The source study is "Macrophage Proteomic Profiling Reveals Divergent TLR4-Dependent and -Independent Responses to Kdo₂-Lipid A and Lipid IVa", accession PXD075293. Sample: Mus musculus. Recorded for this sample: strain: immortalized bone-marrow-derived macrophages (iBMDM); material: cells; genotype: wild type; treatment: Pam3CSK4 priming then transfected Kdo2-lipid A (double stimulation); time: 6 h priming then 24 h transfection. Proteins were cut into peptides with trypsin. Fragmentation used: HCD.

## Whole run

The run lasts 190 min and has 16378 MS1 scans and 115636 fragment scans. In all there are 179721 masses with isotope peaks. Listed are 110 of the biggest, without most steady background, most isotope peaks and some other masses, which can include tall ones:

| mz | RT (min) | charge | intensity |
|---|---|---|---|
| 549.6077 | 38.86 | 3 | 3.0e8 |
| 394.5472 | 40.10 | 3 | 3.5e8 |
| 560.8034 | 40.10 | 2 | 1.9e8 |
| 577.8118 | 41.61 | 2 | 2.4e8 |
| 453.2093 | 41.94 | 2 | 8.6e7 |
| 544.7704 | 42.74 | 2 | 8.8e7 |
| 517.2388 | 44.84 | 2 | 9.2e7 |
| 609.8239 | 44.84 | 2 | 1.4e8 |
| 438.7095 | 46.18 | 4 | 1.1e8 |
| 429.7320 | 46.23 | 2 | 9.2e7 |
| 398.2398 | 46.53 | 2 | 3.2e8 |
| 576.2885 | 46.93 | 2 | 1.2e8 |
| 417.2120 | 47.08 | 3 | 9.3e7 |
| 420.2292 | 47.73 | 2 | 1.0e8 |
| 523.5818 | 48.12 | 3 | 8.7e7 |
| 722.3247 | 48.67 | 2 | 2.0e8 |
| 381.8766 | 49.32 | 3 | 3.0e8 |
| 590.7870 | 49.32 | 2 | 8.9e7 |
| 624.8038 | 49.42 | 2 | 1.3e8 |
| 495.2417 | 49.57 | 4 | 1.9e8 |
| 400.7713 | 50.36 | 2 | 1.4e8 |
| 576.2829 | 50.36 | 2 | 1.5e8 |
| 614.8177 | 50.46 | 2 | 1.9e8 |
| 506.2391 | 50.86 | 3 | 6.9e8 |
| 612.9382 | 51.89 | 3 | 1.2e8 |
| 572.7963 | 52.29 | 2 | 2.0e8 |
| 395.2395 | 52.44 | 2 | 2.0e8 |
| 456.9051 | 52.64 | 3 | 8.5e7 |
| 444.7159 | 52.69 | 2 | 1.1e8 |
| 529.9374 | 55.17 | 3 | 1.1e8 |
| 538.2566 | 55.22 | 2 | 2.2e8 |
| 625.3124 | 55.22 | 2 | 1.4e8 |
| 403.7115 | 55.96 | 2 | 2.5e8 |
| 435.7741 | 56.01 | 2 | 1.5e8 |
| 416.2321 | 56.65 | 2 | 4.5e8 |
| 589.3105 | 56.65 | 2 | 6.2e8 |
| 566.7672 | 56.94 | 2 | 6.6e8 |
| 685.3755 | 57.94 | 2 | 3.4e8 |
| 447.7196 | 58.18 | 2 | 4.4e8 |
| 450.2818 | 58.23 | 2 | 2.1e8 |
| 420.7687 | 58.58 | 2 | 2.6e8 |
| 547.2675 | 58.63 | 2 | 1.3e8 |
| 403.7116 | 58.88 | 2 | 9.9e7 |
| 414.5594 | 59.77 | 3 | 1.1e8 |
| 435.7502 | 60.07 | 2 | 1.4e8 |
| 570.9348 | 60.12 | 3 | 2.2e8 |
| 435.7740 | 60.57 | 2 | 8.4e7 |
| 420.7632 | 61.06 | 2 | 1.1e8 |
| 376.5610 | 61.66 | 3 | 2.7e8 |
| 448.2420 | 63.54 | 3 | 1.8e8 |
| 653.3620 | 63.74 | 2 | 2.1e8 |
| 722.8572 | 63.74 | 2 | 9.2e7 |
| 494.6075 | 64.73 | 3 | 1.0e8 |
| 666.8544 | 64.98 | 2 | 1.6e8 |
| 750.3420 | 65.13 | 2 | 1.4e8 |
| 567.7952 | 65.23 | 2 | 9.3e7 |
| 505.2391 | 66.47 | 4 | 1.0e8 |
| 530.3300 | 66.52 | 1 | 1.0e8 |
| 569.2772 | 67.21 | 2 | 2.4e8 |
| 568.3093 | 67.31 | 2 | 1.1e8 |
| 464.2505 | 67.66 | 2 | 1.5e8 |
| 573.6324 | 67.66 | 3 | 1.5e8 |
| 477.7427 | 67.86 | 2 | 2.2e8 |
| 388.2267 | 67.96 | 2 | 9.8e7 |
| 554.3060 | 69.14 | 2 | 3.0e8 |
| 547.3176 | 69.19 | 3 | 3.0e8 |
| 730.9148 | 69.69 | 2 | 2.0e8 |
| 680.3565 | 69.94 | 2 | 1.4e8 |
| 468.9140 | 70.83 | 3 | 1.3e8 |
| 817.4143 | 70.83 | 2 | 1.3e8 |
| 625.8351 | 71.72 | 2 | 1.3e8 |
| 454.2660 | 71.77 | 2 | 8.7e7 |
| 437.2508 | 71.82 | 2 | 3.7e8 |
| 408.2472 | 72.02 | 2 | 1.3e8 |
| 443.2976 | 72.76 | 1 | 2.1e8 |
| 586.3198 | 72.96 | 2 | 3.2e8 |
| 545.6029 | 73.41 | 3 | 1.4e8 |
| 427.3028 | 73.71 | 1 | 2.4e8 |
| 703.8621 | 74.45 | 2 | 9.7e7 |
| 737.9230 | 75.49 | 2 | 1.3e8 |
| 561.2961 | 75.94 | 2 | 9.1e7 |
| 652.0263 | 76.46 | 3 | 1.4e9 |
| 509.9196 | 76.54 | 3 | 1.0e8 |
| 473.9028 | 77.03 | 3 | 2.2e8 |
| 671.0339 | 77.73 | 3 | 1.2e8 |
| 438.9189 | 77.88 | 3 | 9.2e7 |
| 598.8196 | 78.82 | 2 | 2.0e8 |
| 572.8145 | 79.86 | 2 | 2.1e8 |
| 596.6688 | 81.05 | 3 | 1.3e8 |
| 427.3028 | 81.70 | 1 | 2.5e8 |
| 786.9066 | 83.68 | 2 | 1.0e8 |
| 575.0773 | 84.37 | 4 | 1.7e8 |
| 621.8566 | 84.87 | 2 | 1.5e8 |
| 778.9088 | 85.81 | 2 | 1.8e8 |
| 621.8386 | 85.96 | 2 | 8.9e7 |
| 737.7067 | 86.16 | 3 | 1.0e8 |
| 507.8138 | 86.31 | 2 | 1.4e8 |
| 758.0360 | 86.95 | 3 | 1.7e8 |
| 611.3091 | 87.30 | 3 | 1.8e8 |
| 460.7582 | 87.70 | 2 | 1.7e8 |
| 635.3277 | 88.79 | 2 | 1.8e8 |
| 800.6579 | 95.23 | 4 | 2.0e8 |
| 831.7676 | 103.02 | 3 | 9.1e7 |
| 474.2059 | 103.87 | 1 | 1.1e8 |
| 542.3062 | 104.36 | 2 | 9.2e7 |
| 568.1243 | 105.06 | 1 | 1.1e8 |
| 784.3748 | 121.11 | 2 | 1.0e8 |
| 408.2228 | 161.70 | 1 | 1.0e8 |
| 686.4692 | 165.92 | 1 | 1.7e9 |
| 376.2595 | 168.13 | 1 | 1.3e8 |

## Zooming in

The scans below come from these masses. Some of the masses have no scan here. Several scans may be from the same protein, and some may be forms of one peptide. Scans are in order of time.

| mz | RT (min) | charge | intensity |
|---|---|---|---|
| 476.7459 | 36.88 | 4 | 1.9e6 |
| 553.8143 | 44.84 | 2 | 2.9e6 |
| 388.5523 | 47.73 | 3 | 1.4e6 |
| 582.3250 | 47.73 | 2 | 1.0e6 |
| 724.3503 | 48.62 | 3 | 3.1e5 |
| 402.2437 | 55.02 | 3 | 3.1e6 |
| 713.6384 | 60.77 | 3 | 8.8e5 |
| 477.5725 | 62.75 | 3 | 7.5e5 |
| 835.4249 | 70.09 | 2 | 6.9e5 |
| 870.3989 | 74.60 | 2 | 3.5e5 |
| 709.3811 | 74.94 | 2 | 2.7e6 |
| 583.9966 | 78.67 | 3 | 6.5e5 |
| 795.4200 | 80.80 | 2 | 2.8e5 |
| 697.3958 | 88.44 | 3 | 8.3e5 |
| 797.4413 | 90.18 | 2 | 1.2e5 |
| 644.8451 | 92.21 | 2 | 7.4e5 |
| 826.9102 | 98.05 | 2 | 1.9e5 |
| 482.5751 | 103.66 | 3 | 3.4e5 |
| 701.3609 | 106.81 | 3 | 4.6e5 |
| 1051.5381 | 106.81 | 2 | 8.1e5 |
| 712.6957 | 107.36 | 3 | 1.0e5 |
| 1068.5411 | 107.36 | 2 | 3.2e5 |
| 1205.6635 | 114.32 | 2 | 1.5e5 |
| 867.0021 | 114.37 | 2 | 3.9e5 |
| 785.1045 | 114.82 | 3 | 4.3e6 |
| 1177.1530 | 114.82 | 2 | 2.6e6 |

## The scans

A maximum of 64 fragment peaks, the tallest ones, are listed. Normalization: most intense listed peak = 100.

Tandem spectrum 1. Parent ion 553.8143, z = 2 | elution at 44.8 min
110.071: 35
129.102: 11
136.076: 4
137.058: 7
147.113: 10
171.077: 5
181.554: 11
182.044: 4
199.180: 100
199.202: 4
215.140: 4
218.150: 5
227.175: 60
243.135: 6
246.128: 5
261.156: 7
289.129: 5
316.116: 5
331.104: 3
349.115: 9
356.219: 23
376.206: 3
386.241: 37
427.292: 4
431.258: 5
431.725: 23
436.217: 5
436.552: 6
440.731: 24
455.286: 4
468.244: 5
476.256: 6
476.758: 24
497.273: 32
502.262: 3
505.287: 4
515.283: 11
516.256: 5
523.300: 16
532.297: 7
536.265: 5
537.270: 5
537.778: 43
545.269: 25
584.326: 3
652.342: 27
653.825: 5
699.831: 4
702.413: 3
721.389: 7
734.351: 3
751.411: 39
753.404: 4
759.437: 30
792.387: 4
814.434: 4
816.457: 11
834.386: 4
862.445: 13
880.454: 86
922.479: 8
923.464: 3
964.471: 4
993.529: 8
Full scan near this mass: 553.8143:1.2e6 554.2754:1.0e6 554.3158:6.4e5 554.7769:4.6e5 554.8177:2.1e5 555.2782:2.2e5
Ion assignments:
ion	m/z
immonium H	110.071
y(1)-H2O	129.102
y(1)	147.113
a(2)	199.180
internal-LE-CO	215.140
y(2)	218.150
b(2)	227.175
internal-LE	243.135
b(3)	356.219
y(7)++	376.206
y(4)	386.241
a(4)	427.292
y(8)-H2O++	431.725
y(8)++	440.731
b(4)	455.286
y(9)++	497.273
y(5)	523.300
b(5)	584.326
y(6)	652.342
b(6)	721.389
y(7)	751.411
y(8)-H2O	862.445
y(8)	880.454
y(9)	993.529
Peptide candidates:
1. LLEVEHPAAK [0.99]
Source protein: T-complex protein 1 subunit alpha (Tcp1, P11983)

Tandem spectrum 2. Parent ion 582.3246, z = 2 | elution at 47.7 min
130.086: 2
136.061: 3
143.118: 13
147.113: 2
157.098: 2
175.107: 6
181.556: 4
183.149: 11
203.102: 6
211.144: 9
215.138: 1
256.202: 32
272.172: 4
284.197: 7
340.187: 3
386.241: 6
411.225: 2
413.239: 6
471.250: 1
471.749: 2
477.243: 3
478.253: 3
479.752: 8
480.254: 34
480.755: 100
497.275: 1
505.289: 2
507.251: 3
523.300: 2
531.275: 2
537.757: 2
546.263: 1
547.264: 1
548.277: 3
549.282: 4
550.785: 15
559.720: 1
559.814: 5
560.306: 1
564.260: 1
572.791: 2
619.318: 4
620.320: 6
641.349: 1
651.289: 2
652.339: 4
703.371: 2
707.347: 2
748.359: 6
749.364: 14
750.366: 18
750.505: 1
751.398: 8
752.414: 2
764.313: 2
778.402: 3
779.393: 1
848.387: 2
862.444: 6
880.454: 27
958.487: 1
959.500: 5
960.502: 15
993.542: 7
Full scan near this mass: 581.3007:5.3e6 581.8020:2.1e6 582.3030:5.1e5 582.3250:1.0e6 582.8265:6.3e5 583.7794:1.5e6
Compared with scan 1, the neutral mass is about 57.02 Da heavier. Recurring here: scan 1's y(1), y(4), y(5), y(6), y(7), y(8), y(9) and y(9)++. Moved by the same mass: scan 1's b(2) to 284.197, b(3) to 413.239, b(5) to 641.349, b(6) to 778.402.
Ion assignments:
ion	m/z
y(1)-NH3	130.086
a(1)	143.118
y(1)	147.113
a(2)	256.202
b(2)	284.197
y(4)	386.241
b(3)	413.239
y(9)++	497.275
y(5)	523.300
b(5)	641.349
y(6)	652.339
y(7)	751.398
b(6)	778.402
y(8)-H2O	862.444
y(8)	880.454
y(9)	993.542
Peptide candidates:
1. [+57.0215]-LLEVEHPAAK [0.85]
2. something unlisted [0.15]
Source protein: T-complex protein 1 subunit alpha (Tcp1, P11983)

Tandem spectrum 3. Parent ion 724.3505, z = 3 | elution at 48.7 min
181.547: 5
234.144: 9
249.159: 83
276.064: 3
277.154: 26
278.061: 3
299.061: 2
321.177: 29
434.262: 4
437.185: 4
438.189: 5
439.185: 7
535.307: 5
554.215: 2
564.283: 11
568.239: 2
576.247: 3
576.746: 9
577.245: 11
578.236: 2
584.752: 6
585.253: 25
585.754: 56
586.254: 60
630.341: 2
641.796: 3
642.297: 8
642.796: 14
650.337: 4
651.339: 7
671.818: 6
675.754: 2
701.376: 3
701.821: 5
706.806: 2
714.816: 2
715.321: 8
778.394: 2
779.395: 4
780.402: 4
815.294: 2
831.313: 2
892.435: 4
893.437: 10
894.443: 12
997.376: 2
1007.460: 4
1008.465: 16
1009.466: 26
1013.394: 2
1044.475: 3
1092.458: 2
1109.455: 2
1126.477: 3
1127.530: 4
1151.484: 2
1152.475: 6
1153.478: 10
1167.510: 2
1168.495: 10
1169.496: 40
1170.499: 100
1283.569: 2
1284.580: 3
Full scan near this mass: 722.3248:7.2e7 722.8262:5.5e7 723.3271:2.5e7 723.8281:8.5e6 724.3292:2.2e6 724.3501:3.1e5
Ion assignments:
ion	m/z
y(11)++	564.283
y(6)	630.341
y(7)	701.376
b(10)	1044.475
Peptide candidates:
1. SSPKEEVASEPEEAASPTTPK [0.60]
2. something unlisted [0.40]
Source protein: Nucleolar protein 56 (Nop56, Q9D6Z1), if the peptide is right

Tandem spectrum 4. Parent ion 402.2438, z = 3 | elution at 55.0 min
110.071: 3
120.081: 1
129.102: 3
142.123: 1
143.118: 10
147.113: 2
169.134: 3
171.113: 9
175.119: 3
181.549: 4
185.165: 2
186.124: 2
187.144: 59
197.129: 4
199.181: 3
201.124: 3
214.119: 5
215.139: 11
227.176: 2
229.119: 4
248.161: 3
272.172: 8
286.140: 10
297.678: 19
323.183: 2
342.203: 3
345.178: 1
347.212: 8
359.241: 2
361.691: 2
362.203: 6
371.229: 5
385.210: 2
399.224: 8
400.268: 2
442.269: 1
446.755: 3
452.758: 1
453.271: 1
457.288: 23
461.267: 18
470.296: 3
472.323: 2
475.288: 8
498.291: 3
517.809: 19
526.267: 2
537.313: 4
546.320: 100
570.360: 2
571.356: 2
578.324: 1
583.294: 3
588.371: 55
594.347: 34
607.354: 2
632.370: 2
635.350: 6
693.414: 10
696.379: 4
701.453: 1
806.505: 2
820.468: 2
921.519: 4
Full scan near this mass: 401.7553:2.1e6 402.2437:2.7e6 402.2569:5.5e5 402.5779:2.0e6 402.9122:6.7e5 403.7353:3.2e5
Ion assignments:
ion	m/z
immonium H	110.071
a(2)	143.118
b(2)	171.113
y(1)	175.119
internal-GK	186.124
internal-LD-CO	201.124
internal-LD	229.119
y(2)	272.172
internal-GLD	286.140
y(5)++	297.678
internal-HGK	323.183
internal-LDL	342.203
y(6)++	347.212
a(4)	371.229
b(4)	399.224
y(3)	400.268
y(8)-NH3++	452.758
y(4)	457.288
y(8)++	461.267
y(9)++	517.809
y(10)-H2O++	537.313
y(10)++	546.320
y(5)	594.347
y(6)	693.414
y(7)	806.505
y(8)	921.519
Peptide candidates:
1. IGLDLVHGKPR [0.99]
Source protein: T-complex protein 1 subunit alpha (Tcp1, P11983)

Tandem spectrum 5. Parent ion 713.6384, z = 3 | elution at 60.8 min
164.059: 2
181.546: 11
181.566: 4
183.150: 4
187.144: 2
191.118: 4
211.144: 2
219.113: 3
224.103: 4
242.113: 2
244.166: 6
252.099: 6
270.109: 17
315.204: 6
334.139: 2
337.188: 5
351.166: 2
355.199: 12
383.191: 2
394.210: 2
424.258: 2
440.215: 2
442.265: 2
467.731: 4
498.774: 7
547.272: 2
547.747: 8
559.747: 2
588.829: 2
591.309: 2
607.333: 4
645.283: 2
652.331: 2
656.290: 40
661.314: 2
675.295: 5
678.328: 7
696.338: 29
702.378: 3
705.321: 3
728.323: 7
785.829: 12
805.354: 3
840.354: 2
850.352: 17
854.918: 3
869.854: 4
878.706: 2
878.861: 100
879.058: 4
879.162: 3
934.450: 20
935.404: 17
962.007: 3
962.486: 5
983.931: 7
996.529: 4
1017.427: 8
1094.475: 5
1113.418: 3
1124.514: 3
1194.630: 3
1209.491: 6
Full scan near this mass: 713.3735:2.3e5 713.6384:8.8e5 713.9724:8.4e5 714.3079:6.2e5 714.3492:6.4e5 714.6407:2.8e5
Ion assignments:
ion	m/z
internal-PL-CO	183.150
internal-PL	211.144
a(3)	242.113
b(3)-H2O	252.099
b(3)	270.109
a(4)	355.199
b(4)	383.191
b(5)	440.215
y(5)	547.272
y(17)+++	656.290
y(18)+++	675.295
y(12)++	728.323
y(13)++	785.829
y(7)	805.354
y(14)++	850.352
y(15)-H2O++	869.854
y(15)++	878.861
y(16)++	935.404
y(17)++	983.931
Peptide candidates:
1. DGPLGEDSERYDEEEEAAK [0.90]
Source protein: Glycogen [starch] synthase, muscle (Gys1, Q9Z1E4)
Probable co-eluting peptide: AFDC[+57.0215]PETEYPAK/2 at m/z 714.31, with b(2) 219.113, y(3) 315.204, b(3) 334.139, y(8) 934.450, b(9) 1113.418

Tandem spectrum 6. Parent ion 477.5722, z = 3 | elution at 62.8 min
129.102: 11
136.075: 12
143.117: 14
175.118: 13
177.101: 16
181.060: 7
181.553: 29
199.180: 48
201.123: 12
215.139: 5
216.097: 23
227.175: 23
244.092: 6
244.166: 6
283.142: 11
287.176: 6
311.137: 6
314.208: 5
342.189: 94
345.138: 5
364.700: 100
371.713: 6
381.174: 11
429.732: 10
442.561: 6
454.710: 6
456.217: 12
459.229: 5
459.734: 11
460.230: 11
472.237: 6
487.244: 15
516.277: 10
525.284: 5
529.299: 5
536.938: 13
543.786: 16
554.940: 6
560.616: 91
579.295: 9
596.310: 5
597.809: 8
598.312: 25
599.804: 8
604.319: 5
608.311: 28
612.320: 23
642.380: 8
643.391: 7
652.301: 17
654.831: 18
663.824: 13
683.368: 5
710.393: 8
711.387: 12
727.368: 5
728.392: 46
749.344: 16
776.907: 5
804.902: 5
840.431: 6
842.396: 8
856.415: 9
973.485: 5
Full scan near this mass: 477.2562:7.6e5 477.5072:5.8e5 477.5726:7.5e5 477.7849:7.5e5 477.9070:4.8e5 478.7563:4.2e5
Ion assignments:
ion	m/z
y(1)	175.118
b(2)	216.097
b(3)	345.138
y(7)++	429.732
y(8)++	487.244
y(4)	525.284
y(9)++	543.786
y(10)++	608.311
y(5)	612.320
y(11)-NH3++	663.824
y(6)	711.387
y(8)	973.485
Peptide candidates:
1. SQELDFVSHNVR [0.99]
Source protein: Nucleobindin-1 (Nucb1, Q02819)

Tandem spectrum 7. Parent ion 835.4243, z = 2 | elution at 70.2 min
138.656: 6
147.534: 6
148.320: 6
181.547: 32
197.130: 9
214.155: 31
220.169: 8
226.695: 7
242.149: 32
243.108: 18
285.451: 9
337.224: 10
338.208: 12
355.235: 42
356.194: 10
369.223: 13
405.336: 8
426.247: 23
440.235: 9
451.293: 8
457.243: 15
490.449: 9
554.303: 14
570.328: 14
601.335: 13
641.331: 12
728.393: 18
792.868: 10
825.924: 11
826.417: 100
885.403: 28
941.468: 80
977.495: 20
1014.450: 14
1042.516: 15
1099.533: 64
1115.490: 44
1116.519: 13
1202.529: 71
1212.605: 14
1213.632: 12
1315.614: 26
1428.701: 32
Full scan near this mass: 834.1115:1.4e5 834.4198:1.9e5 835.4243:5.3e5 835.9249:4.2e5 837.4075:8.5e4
Ion assignments:
ion	m/z
a(2)	214.155
b(2)	242.149
b(3)-H2O	337.224
b(3)-NH3	338.208
b(3)	355.235
y(3)	369.223
y(4)	426.247
b(4)-NH3	451.293
y(6)	554.303
y(7)	641.331
p-H2O++	826.417
y(9)	885.403
y(10)	1014.450
y(11)	1115.490
y(12)	1202.529
y(13)	1315.614
y(14)	1428.701
Peptide candidates:
1. QILLSTEEDSGAGPPR [0.99]
Source protein: Rho guanine nucleotide exchange factor 1 (Arhgef1, Q61210)
Probable co-eluting peptide: TLNQLGTPQDSPELR/2 at m/z 834.93, with b(4) 457.243, b(7) 728.393, y(8) 941.468, y(9) 1042.516, y(10) 1099.533

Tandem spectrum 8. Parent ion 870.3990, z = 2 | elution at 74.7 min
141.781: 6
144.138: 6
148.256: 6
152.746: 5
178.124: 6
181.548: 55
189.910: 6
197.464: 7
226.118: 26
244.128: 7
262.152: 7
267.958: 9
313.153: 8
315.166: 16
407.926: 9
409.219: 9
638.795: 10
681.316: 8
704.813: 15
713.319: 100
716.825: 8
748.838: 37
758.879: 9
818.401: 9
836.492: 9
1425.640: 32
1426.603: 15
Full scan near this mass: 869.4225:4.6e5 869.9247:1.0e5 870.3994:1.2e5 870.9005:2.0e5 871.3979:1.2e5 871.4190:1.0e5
Ion assignments:
ion	m/z
b(3)-H2O	226.118
b(3)	244.128
y(2)	262.152
internal-PSQ	313.153
b(4)	315.166
y(3)	409.219
y(12)-CH4SO++	681.316
y(12)-NH3++	704.813
y(12)++	713.319
y(13)++	748.838
y(12)	1425.640
Peptide candidates:
1. GSVAPSQM[+15.9949]DEVDVFSR [0.90]
Source protein: Uncharacterized protein FLJ45252 homolog (Q6PIU9)

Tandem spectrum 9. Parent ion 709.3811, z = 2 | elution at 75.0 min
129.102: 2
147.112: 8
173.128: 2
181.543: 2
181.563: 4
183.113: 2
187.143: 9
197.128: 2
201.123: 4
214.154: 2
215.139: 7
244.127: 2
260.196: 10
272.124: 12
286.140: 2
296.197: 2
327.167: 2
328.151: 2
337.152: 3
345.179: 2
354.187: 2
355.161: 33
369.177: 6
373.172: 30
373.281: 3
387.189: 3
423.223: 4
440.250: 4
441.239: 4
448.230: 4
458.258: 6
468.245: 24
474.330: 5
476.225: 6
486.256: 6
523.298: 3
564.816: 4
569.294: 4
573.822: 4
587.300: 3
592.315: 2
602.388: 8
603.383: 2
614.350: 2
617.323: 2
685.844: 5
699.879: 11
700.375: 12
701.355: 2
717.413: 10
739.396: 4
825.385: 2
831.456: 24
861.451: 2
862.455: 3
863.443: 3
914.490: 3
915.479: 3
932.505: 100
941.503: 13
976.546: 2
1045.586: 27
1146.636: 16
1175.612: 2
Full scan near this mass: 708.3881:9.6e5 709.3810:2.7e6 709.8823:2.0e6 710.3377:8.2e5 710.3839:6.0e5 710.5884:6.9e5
Ion assignments:
ion	m/z
y(1)-H2O	129.102
y(1)	147.112
internal-VT-CO	173.128
internal-VT-H2O	183.113
internal-TI-CO	187.143
internal-TI-H2O	197.128
internal-VT	201.123
internal-TI	215.139
a(3)	244.127
y(2)	260.196
b(3)	272.124
a(4)	345.179
b(4)-H2O	355.161
b(4)	373.172
y(3)	373.281
a(5)	458.258
b(5)-H2O	468.245
y(4)	474.330
b(5)	486.256
y(10)++	523.298
y(11)-H2O++	564.816
b(6)-H2O	569.294
y(11)++	573.822
b(6)	587.300
y(6)	602.388
y(12)-H2O++	614.350
p-H2O++	700.375
y(7)	717.413
y(8)	831.456
y(9)-H2O	914.490
y(9)-NH3	915.479
y(9)	932.505
y(10)	1045.586
y(11)	1146.636
Peptide candidates:
1. GDVTITNDGATILK [0.99]
Source protein: T-complex protein 1 subunit alpha (Tcp1, P11983) (or a close relative)

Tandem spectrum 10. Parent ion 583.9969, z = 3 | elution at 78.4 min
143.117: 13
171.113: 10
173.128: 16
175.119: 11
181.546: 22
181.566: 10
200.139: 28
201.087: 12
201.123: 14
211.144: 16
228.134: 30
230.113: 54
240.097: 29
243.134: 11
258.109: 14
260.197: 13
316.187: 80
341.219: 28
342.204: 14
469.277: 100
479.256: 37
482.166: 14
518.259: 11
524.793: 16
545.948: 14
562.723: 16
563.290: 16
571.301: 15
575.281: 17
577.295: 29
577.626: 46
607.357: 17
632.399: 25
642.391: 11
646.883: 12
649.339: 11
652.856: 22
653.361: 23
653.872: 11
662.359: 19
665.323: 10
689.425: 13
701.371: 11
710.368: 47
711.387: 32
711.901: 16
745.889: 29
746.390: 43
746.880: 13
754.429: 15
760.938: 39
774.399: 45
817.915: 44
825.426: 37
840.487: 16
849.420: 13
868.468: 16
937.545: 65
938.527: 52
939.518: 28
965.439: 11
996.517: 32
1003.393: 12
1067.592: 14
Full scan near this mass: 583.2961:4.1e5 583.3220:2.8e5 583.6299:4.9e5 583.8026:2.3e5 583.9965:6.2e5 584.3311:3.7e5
Ion assignments:
ion	m/z
y(1)	175.119
y(3)-NH3++	200.139
b(2)	230.113
internal-VEL	342.204
y(8)++	469.277
y(9)-H2O++	524.793
b(5)	571.301
y(5)	642.391
y(11)++	646.883
y(13)++	760.938
y(7)	840.487
y(8)	937.545
Peptide candidates:
1. TQVELLEPPTPELKR [0.99]
Source protein: Glycogen [starch] synthase, muscle (Gys1, Q9Z1E4)
Probable co-eluting peptide: NLLYVYPQR/2 at m/z 583.32, with b(2) 228.134, b(3) 341.219, y(4) 563.290, y(5) 662.359, y(6) 825.426

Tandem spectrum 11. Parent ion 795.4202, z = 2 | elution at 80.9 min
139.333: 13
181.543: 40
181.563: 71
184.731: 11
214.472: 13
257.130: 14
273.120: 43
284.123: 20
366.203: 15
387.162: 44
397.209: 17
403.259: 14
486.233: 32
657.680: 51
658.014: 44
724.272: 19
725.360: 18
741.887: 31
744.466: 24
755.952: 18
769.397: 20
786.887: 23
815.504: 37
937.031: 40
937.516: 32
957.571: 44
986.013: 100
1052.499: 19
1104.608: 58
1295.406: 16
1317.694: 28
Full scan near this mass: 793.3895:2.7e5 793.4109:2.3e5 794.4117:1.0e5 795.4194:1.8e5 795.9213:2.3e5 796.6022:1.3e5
Ion assignments:
ion	m/z
b(2)	273.120
b(3)	387.162
b(4)	486.233
y(7)	744.466
y(8)	815.504
y(10)	957.571
y(11)	1104.608
y(13)	1317.694
Peptide candidates:
1. [+57.0215]-SQNVM[+15.9949]AAASIANIVK [0.40]
2. something unlisted [0.60]
Source protein: T-complex protein 1 subunit alpha (Tcp1, P11983), if the peptide is right

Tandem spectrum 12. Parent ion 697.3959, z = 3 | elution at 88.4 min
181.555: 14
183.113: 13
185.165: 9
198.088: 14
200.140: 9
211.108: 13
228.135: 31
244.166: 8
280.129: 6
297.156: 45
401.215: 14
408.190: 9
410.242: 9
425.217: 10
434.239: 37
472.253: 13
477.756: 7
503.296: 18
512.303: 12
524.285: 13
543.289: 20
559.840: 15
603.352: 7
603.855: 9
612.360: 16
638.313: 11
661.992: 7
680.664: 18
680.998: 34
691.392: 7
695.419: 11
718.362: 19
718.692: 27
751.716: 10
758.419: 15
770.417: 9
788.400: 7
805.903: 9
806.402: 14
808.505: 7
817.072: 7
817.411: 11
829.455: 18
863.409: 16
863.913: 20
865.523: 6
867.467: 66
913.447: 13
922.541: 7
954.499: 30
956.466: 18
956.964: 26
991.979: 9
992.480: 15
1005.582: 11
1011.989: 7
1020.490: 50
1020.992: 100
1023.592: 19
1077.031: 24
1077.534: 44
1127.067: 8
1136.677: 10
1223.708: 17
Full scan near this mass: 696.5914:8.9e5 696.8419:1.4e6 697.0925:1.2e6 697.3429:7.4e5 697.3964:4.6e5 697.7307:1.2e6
Ion assignments:
ion	m/z
internal-LGG	228.135
y(3)	401.215
y(8)++	434.239
y(4)	472.253
y(9)++	477.756
b(10)-H2O++	503.296
b(10)++	512.303
y(5)	543.289
b(11)-H2O++	559.840
b(12)-H2O++	603.352
b(12)-NH3++	603.855
b(12)++	612.360
p-H2O+++	691.392
b(6)	695.419
y(7)	770.417
b(7)	808.505
b(8)	865.523
y(8)	867.467
b(9)	922.541
y(9)	954.499
b(10)-H2O	1005.582
b(10)	1023.592
b(11)	1136.677
b(12)	1223.708
Peptide candidates:
1. RPLLSQLGGTLSPNLAAPER [0.99]
Source protein: Rho guanine nucleotide exchange factor 1 (Arhgef1, Q61210)

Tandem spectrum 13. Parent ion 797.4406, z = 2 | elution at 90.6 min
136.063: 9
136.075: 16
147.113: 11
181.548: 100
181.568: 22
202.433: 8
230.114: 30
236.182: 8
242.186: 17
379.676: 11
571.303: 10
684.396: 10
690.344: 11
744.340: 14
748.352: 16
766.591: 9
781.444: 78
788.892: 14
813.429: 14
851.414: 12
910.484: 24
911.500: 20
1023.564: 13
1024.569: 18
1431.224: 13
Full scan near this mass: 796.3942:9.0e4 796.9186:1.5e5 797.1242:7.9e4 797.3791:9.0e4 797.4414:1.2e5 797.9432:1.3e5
Compared with scan 10, this peptide measures about 156.10 Da lighter. Shared peaks include scan 10's b(2) and b(5). Shifted by that mass: that scan's y(8) to 781.444 (y(7) here).
Ion assignments:
ion	m/z
y(1)	147.113
b(2)	230.114
y(2)-H2O	242.186
b(5)	571.303
b(6)	684.396
y(7)	781.444
b(7)	813.429
b(8)	910.484
y(9)	1023.564
Peptide candidates:
1. TQVELLEPPTPELK [0.90]
Source protein: Glycogen [starch] synthase, muscle (Gys1, Q9Z1E4)

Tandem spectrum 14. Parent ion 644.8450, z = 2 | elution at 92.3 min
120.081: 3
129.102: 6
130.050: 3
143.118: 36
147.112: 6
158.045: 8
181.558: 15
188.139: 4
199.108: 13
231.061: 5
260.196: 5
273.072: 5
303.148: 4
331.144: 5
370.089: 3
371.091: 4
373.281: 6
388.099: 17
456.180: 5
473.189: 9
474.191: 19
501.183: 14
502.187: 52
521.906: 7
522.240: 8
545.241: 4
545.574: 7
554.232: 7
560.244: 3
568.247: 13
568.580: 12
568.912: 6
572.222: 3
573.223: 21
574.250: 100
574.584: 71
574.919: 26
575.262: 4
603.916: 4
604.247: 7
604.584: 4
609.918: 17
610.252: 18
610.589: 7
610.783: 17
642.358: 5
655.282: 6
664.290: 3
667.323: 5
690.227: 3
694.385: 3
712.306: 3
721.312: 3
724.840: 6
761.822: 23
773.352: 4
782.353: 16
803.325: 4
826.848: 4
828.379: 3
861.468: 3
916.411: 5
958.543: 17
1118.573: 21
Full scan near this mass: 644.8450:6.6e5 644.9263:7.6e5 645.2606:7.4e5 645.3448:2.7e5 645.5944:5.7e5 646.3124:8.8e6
Ion assignments:
ion	m/z
y(1)-H2O	129.102
a(1)	143.118
y(1)	147.112
y(2)	260.196
a(2)	303.148
b(2)	331.144
y(3)	373.281
b(6)	803.325
b(7)	916.411
y(8)	958.543
y(9)	1118.573
Peptide candidates:
1. [+57.0215]-IC[+57.0215]DDELILIK [0.40]
2. something unlisted [0.60]
Source protein: T-complex protein 1 subunit alpha (Tcp1, P11983), if the peptide is right

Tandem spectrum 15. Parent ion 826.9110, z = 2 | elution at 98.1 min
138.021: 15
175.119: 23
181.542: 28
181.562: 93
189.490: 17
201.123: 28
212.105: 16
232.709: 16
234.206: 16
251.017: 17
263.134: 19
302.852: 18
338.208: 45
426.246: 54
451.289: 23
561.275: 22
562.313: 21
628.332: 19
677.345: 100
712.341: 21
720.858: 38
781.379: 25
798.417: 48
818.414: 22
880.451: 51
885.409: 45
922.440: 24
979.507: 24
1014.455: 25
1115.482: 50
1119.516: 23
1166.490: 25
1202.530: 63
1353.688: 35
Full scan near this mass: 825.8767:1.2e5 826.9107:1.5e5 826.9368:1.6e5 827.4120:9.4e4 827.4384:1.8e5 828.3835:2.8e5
Against scan 7, the neutral mass is about 17.03 Da lighter. The peaks in common include that scan's y(4), y(9), y(10) and y(12). Shifted by that mass: that scan's b(3) to 338.208.
Ion assignments:
ion	m/z
y(1)	175.119
b(3)	338.208
y(4)	426.246
b(4)	451.289
y(9)	885.409
y(10)	1014.455
y(12)	1202.530
Peptide candidates:
1. [-17.0265]-QILLSTEEDSGAGPPR [0.90]
Source protein: Rho guanine nucleotide exchange factor 1 (Arhgef1, Q61210)

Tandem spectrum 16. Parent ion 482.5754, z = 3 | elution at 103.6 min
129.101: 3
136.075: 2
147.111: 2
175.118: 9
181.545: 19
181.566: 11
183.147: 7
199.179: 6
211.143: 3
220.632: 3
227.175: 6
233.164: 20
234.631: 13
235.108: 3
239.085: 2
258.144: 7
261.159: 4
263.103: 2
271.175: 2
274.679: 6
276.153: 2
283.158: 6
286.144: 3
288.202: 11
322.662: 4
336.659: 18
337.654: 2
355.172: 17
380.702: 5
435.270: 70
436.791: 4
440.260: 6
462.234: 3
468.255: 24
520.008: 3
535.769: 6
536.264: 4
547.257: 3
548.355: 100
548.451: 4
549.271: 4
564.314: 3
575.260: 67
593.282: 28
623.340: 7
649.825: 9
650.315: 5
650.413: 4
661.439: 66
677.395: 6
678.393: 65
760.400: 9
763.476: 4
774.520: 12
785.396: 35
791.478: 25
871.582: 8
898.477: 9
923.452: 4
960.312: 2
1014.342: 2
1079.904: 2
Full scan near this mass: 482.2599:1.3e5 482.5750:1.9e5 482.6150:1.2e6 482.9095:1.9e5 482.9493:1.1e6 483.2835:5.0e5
Ion assignments:
ion	m/z
y(1)-H2O	129.101
immonium Y	136.075
y(1)	147.111
a(2)	233.164
y(2)-H2O	258.144
b(2)	261.159
y(2)	276.153
y(6)++	380.702
y(7)++	462.234
y(8)++	535.769
y(9)++	593.282
y(5)	623.340
y(10)++	649.825
y(6)	760.400
y(7)	923.452
Peptide candidates:
1. FLDFYHSFLEK [0.90]
Source protein: Rho guanine nucleotide exchange factor 1 (Arhgef1, Q61210)

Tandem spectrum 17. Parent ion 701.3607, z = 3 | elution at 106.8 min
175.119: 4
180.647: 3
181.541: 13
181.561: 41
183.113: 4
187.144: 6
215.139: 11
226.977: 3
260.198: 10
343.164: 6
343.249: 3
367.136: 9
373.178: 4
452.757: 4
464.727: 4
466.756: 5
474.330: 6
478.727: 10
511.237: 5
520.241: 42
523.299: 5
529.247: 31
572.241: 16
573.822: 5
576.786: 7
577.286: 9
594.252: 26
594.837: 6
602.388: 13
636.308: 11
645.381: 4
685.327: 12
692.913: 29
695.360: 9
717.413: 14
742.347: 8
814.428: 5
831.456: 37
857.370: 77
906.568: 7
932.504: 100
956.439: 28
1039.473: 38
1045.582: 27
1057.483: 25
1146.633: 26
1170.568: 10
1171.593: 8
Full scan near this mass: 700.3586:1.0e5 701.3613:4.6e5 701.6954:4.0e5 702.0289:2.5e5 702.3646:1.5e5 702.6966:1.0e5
Against scan 9, the neutral mass is about 684.31 Da heavier. Recurring here: scan 9's y(6), y(7), y(8), y(9), y(10), y(10)++, y(11) and y(11)++. Moved by the same mass: scan 9's b(3) to 956.439 (b(9) here), b(4) to 1057.483 (b(10) here), b(5) to 1170.568 (b(11) here).
Ion assignments:
ion	m/z
y(3)++	187.144
internal-TI	215.139
y(2)	260.198
y(9)++	466.756
y(4)	474.330
y(10)++	523.299
b(5)	572.241
y(11)++	573.822
y(6)	602.388
b(6)	685.327
p-H2O+++	695.360
y(7)	717.413
b(7)	742.347
y(8)-NH3	814.428
y(8)	831.456
b(8)	857.370
y(9)	932.504
b(9)	956.439
b(10)-H2O	1039.473
y(10)	1045.582
b(10)	1057.483
y(11)	1146.633
b(11)	1170.568
Peptide candidates:
1. M[+15.9949]LVD[-18.0106]DIGDVTITNDGATILK [0.70]
2. M[+15.9949]LVDD[-18.0106]IGDVTITNDGATILK [0.15]
3. something unlisted [0.15]
These differ only in where the modification sits.
Source protein: T-complex protein 1 subunit alpha (Tcp1, P11983)

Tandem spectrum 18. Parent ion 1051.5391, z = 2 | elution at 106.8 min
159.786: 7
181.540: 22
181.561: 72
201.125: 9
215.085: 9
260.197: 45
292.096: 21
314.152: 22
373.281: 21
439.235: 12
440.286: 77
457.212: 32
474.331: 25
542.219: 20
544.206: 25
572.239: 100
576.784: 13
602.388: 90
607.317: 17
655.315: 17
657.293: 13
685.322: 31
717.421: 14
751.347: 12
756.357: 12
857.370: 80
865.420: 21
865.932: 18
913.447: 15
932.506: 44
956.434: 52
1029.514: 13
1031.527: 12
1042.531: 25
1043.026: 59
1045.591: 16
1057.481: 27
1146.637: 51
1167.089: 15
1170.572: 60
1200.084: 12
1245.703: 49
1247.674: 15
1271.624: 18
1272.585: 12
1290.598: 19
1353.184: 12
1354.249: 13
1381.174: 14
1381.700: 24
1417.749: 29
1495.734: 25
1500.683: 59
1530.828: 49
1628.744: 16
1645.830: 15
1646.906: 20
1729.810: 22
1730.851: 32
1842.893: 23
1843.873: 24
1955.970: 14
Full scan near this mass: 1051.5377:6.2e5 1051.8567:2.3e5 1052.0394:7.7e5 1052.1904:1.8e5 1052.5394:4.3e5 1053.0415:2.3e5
Compared with scan 9, the neutral mass is about 684.32 Da heavier. Shared peaks include that scan's y(2), y(3), y(4), y(6), y(7), y(9), y(10) and y(11). Moved by the same mass: scan 9's b(3) to 956.434 (b(9) here), b(4) to 1057.481 (b(10) here), b(5) to 1170.572 (b(11) here), b(6) to 1271.624 (b(12) here).
Ion assignments:
ion	m/z
internal-VT	201.125
y(2)	260.197
y(3)	373.281
b(4)	457.212
y(4)	474.331
b(5)	572.239
y(6)	602.388
b(6)	685.322
y(7)	717.421
b(8)	857.370
y(9)	932.506
b(9)	956.434
p-H2O++	1042.531
p-NH3++	1043.026
y(10)	1045.591
b(10)	1057.481
y(11)	1146.637
b(11)	1170.572
y(12)	1245.703
b(12)	1271.624
y(14)	1417.749
b(14)	1500.683
y(15)	1530.828
b(16)	1628.744
b(17)	1729.810
b(18)	1842.893
b(19)	1955.970
Peptide candidates:
1. M[+15.9949]LVD[-18.0106]DIGDVTITNDGATILK [0.75]
2. M[+15.9949]LVDD[-18.0106]IGDVTITNDGATILK [0.15]
3. something unlisted [0.10]
These differ only in where the modification sits.
Source protein: T-complex protein 1 subunit alpha (Tcp1, P11983)

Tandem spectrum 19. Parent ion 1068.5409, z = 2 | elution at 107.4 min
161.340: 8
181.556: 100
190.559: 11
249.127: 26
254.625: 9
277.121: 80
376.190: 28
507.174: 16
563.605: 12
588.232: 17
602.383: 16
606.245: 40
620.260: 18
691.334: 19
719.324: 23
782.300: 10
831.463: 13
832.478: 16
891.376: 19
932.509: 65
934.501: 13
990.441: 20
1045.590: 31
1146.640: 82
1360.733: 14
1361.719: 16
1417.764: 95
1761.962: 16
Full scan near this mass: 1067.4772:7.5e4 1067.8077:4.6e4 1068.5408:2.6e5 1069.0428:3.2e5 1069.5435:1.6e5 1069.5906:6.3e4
Compared with scan 9, the neutral mass is about 718.32 Da heavier. The peaks in common include that scan's y(6), y(8), y(9), y(10) and y(11). Shifted by that mass: scan 9's b(3) to 990.441 (b(9) here).
Ion assignments:
ion	m/z
a(2)	249.127
b(2)	277.121
b(3)	376.190
b(5)-H2O	588.232
y(6)	602.383
b(5)	606.245
a(6)	691.334
b(6)	719.324
y(8)	831.463
b(8)	891.376
y(9)	932.509
b(9)	990.441
y(10)	1045.590
y(11)	1146.640
y(13)	1360.733
y(14)	1417.764
Peptide candidates:
1. M[+31.9898]LVDDIGDVTITNDGATILK [0.90]
Source protein: T-complex protein 1 subunit alpha (Tcp1, P11983)

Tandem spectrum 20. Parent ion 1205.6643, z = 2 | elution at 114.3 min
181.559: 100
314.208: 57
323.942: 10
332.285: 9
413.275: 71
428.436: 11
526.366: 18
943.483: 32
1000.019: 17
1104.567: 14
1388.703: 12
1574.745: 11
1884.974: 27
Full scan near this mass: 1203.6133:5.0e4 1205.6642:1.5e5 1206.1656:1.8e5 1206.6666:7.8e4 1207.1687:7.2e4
Ion assignments:
ion	m/z
b(3)	314.208
b(4)	413.275
b(5)	526.366
y(10)	1104.567
y(13)	1388.703
y(18)	1884.974
Peptide candidates:
1. SLLVIPNTLAVNAAQDSTD[+57.0215]LVAK [0.15]
2. SLLVIPNTLAVNAAQD[+57.0215]STDLVAK [0.15]
3. something unlisted [0.70]
These differ only in where the modification sits.
Source protein: T-complex protein 1 subunit alpha (Tcp1, P11983), if the peptide is right

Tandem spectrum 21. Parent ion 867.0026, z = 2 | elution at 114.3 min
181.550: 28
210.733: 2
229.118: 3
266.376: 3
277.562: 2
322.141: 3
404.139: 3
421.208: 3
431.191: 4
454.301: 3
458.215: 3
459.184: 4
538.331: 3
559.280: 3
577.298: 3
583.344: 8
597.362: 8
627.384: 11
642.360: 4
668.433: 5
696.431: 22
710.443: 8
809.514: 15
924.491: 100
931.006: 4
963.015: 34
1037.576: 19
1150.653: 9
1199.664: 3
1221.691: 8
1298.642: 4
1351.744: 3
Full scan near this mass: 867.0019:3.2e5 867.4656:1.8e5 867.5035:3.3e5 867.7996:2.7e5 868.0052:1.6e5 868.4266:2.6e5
Ion assignments:
ion	m/z
b(6)	583.344
y(6)	642.360
a(7)	668.433
b(7)	696.431
b(8)	809.514
y(9)	924.491
y(10)	1037.576
y(11)	1150.653
y(12)	1221.691
Peptide candidates:
1. VGLLEALLPGQPEAVAR [0.90]
Source protein: Glutathione synthetase (Gss, P51855)

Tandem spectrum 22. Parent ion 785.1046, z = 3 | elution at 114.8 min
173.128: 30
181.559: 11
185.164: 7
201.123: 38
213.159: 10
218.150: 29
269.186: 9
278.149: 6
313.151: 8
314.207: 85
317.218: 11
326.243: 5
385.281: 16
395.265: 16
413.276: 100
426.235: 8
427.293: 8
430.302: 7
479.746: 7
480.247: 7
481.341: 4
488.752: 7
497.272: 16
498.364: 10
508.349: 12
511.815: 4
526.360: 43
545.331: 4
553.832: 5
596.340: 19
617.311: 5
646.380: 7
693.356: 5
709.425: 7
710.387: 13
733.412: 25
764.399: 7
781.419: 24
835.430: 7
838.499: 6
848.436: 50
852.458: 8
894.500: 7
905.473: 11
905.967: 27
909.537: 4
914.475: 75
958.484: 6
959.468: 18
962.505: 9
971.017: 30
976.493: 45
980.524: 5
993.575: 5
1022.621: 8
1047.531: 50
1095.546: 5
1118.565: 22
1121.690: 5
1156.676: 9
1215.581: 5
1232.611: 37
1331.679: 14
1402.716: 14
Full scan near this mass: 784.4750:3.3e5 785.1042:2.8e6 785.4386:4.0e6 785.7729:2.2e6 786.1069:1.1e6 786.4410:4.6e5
Ion assignments:
ion	m/z
a(2)	173.128
internal-LV-CO	185.164
b(2)	201.123
internal-LV	213.159
y(2)	218.150
internal-PNT	313.151
b(3)	314.207
y(3)	317.218
internal-LLV	326.243
a(4)	385.281
b(4)-H2O	395.265
b(4)	413.276
internal-IPNT	426.235
y(4)	430.302
y(9)-H2O++	479.746
y(9)-H2O++ isotope	480.247
y(9)++	488.752
internal-PNTLA	497.272
a(5)	498.364
b(5)-H2O	508.349
b(5)	526.360
y(5)	545.331
internal-PNTLAV	596.340
y(6)	646.380
y(7)	733.412
b(8)	838.499
y(8)	848.436
y(18)-H2O++	905.473
y(18)-NH3++	905.967
y(18)++	914.475
y(9)-H2O	958.484
y(9)-NH3	959.468
y(19)-NH3++	962.505
y(19)++	971.017
y(9)	976.493
b(10)	1022.621
y(10)	1047.531
y(11)	1118.565
b(11)	1121.690
y(12)-NH3	1215.581
y(12)	1232.611
y(13)	1331.679
y(14)	1402.716
Peptide candidates:
1. SLLVIPNTLAVNAAQDSTDLVAK [0.99]
Source protein: T-complex protein 1 subunit alpha (Tcp1, P11983)

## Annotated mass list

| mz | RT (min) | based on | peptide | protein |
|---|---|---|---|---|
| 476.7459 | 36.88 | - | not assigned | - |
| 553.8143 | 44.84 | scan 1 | LLEVEHPAAK | Tcp1 |
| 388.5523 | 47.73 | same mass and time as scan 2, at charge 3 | [+57.0215]-LLEVEHPAAK | Tcp1 |
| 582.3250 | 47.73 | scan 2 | [+57.0215]-LLEVEHPAAK | Tcp1 |
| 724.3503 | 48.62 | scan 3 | SSPKEEVASEPEEAASPTTPK (uncertain) | Nop56, if the peptide is right |
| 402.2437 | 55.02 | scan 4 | IGLDLVHGKPR | Tcp1 |
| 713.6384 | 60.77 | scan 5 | DGPLGEDSERYDEEEEAAK | Gys1 |
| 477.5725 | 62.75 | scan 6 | SQELDFVSHNVR | Nucb1 |
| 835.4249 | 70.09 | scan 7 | QILLSTEEDSGAGPPR | Arhgef1 |
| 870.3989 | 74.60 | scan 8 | GSVAPSQM[+15.9949]DEVDVFSR | Uncharacterized protein FLJ45252 homolog (Q6PIU9) |
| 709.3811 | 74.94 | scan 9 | GDVTITNDGATILK | Tcp1 (or a close relative) |
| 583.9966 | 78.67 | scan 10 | TQVELLEPPTPELKR | Gys1 |
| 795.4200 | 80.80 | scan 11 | [+57.0215]-SQNVM[+15.9949]AAASIANIVK (only a guess) | Tcp1, if the peptide is right |
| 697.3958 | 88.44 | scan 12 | RPLLSQLGGTLSPNLAAPER | Arhgef1 |
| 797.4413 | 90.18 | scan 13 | TQVELLEPPTPELK | Gys1 |
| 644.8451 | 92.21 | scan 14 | [+57.0215]-IC[+57.0215]DDELILIK (only a guess) | Tcp1, if the peptide is right |
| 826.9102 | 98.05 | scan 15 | [-17.0265]-QILLSTEEDSGAGPPR | Arhgef1 |
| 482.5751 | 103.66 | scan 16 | FLDFYHSFLEK | Arhgef1 |
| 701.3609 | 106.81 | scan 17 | M[+15.9949]LVD[-18.0106]DIGDVTITNDGATILK (site uncertain) | Tcp1 |
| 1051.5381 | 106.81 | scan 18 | M[+15.9949]LVD[-18.0106]DIGDVTITNDGATILK (site uncertain) | Tcp1 |
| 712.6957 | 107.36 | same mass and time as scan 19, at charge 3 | M[+31.9898]LVDDIGDVTITNDGATILK | Tcp1 |
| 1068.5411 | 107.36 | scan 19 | M[+31.9898]LVDDIGDVTITNDGATILK | Tcp1 |
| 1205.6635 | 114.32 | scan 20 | SLLVIPNTLAVNAAQDSTD[+57.0215]LVAK (only a guess) | Tcp1, if the peptide is right |
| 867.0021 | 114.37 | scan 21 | VGLLEALLPGQPEAVAR | Gss |
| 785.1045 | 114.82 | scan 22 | SLLVIPNTLAVNAAQDSTDLVAK | Tcp1 |
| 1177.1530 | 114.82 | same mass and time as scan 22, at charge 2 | SLLVIPNTLAVNAAQDSTDLVAK | Tcp1 |

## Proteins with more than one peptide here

- Scans 1, 2, 4, 9, 17, 18, 19 and 22: 5 peptides of T-complex protein 1 subunit alpha (Tcp1, P11983). These scans cover residues 44-73, 444-466 and 486-496 of its 556 residues. 1 of the peptides could also come from a close relative. Scans 11, 14 and 20 may belong here too.
- Scans 5, 10 and 13: 3 peptides of Glycogen [starch] synthase, muscle (Gys1, Q9Z1E4). These scans cover residues 75-89 and 665-683 of its 738 residues.
- Scans 7, 12, 15 and 16: 3 peptides of Rho guanine nucleotide exchange factor 1 (Arhgef1, Q61210). These scans cover residues 94-104, 835-850 and 894-913 of its 920 residues.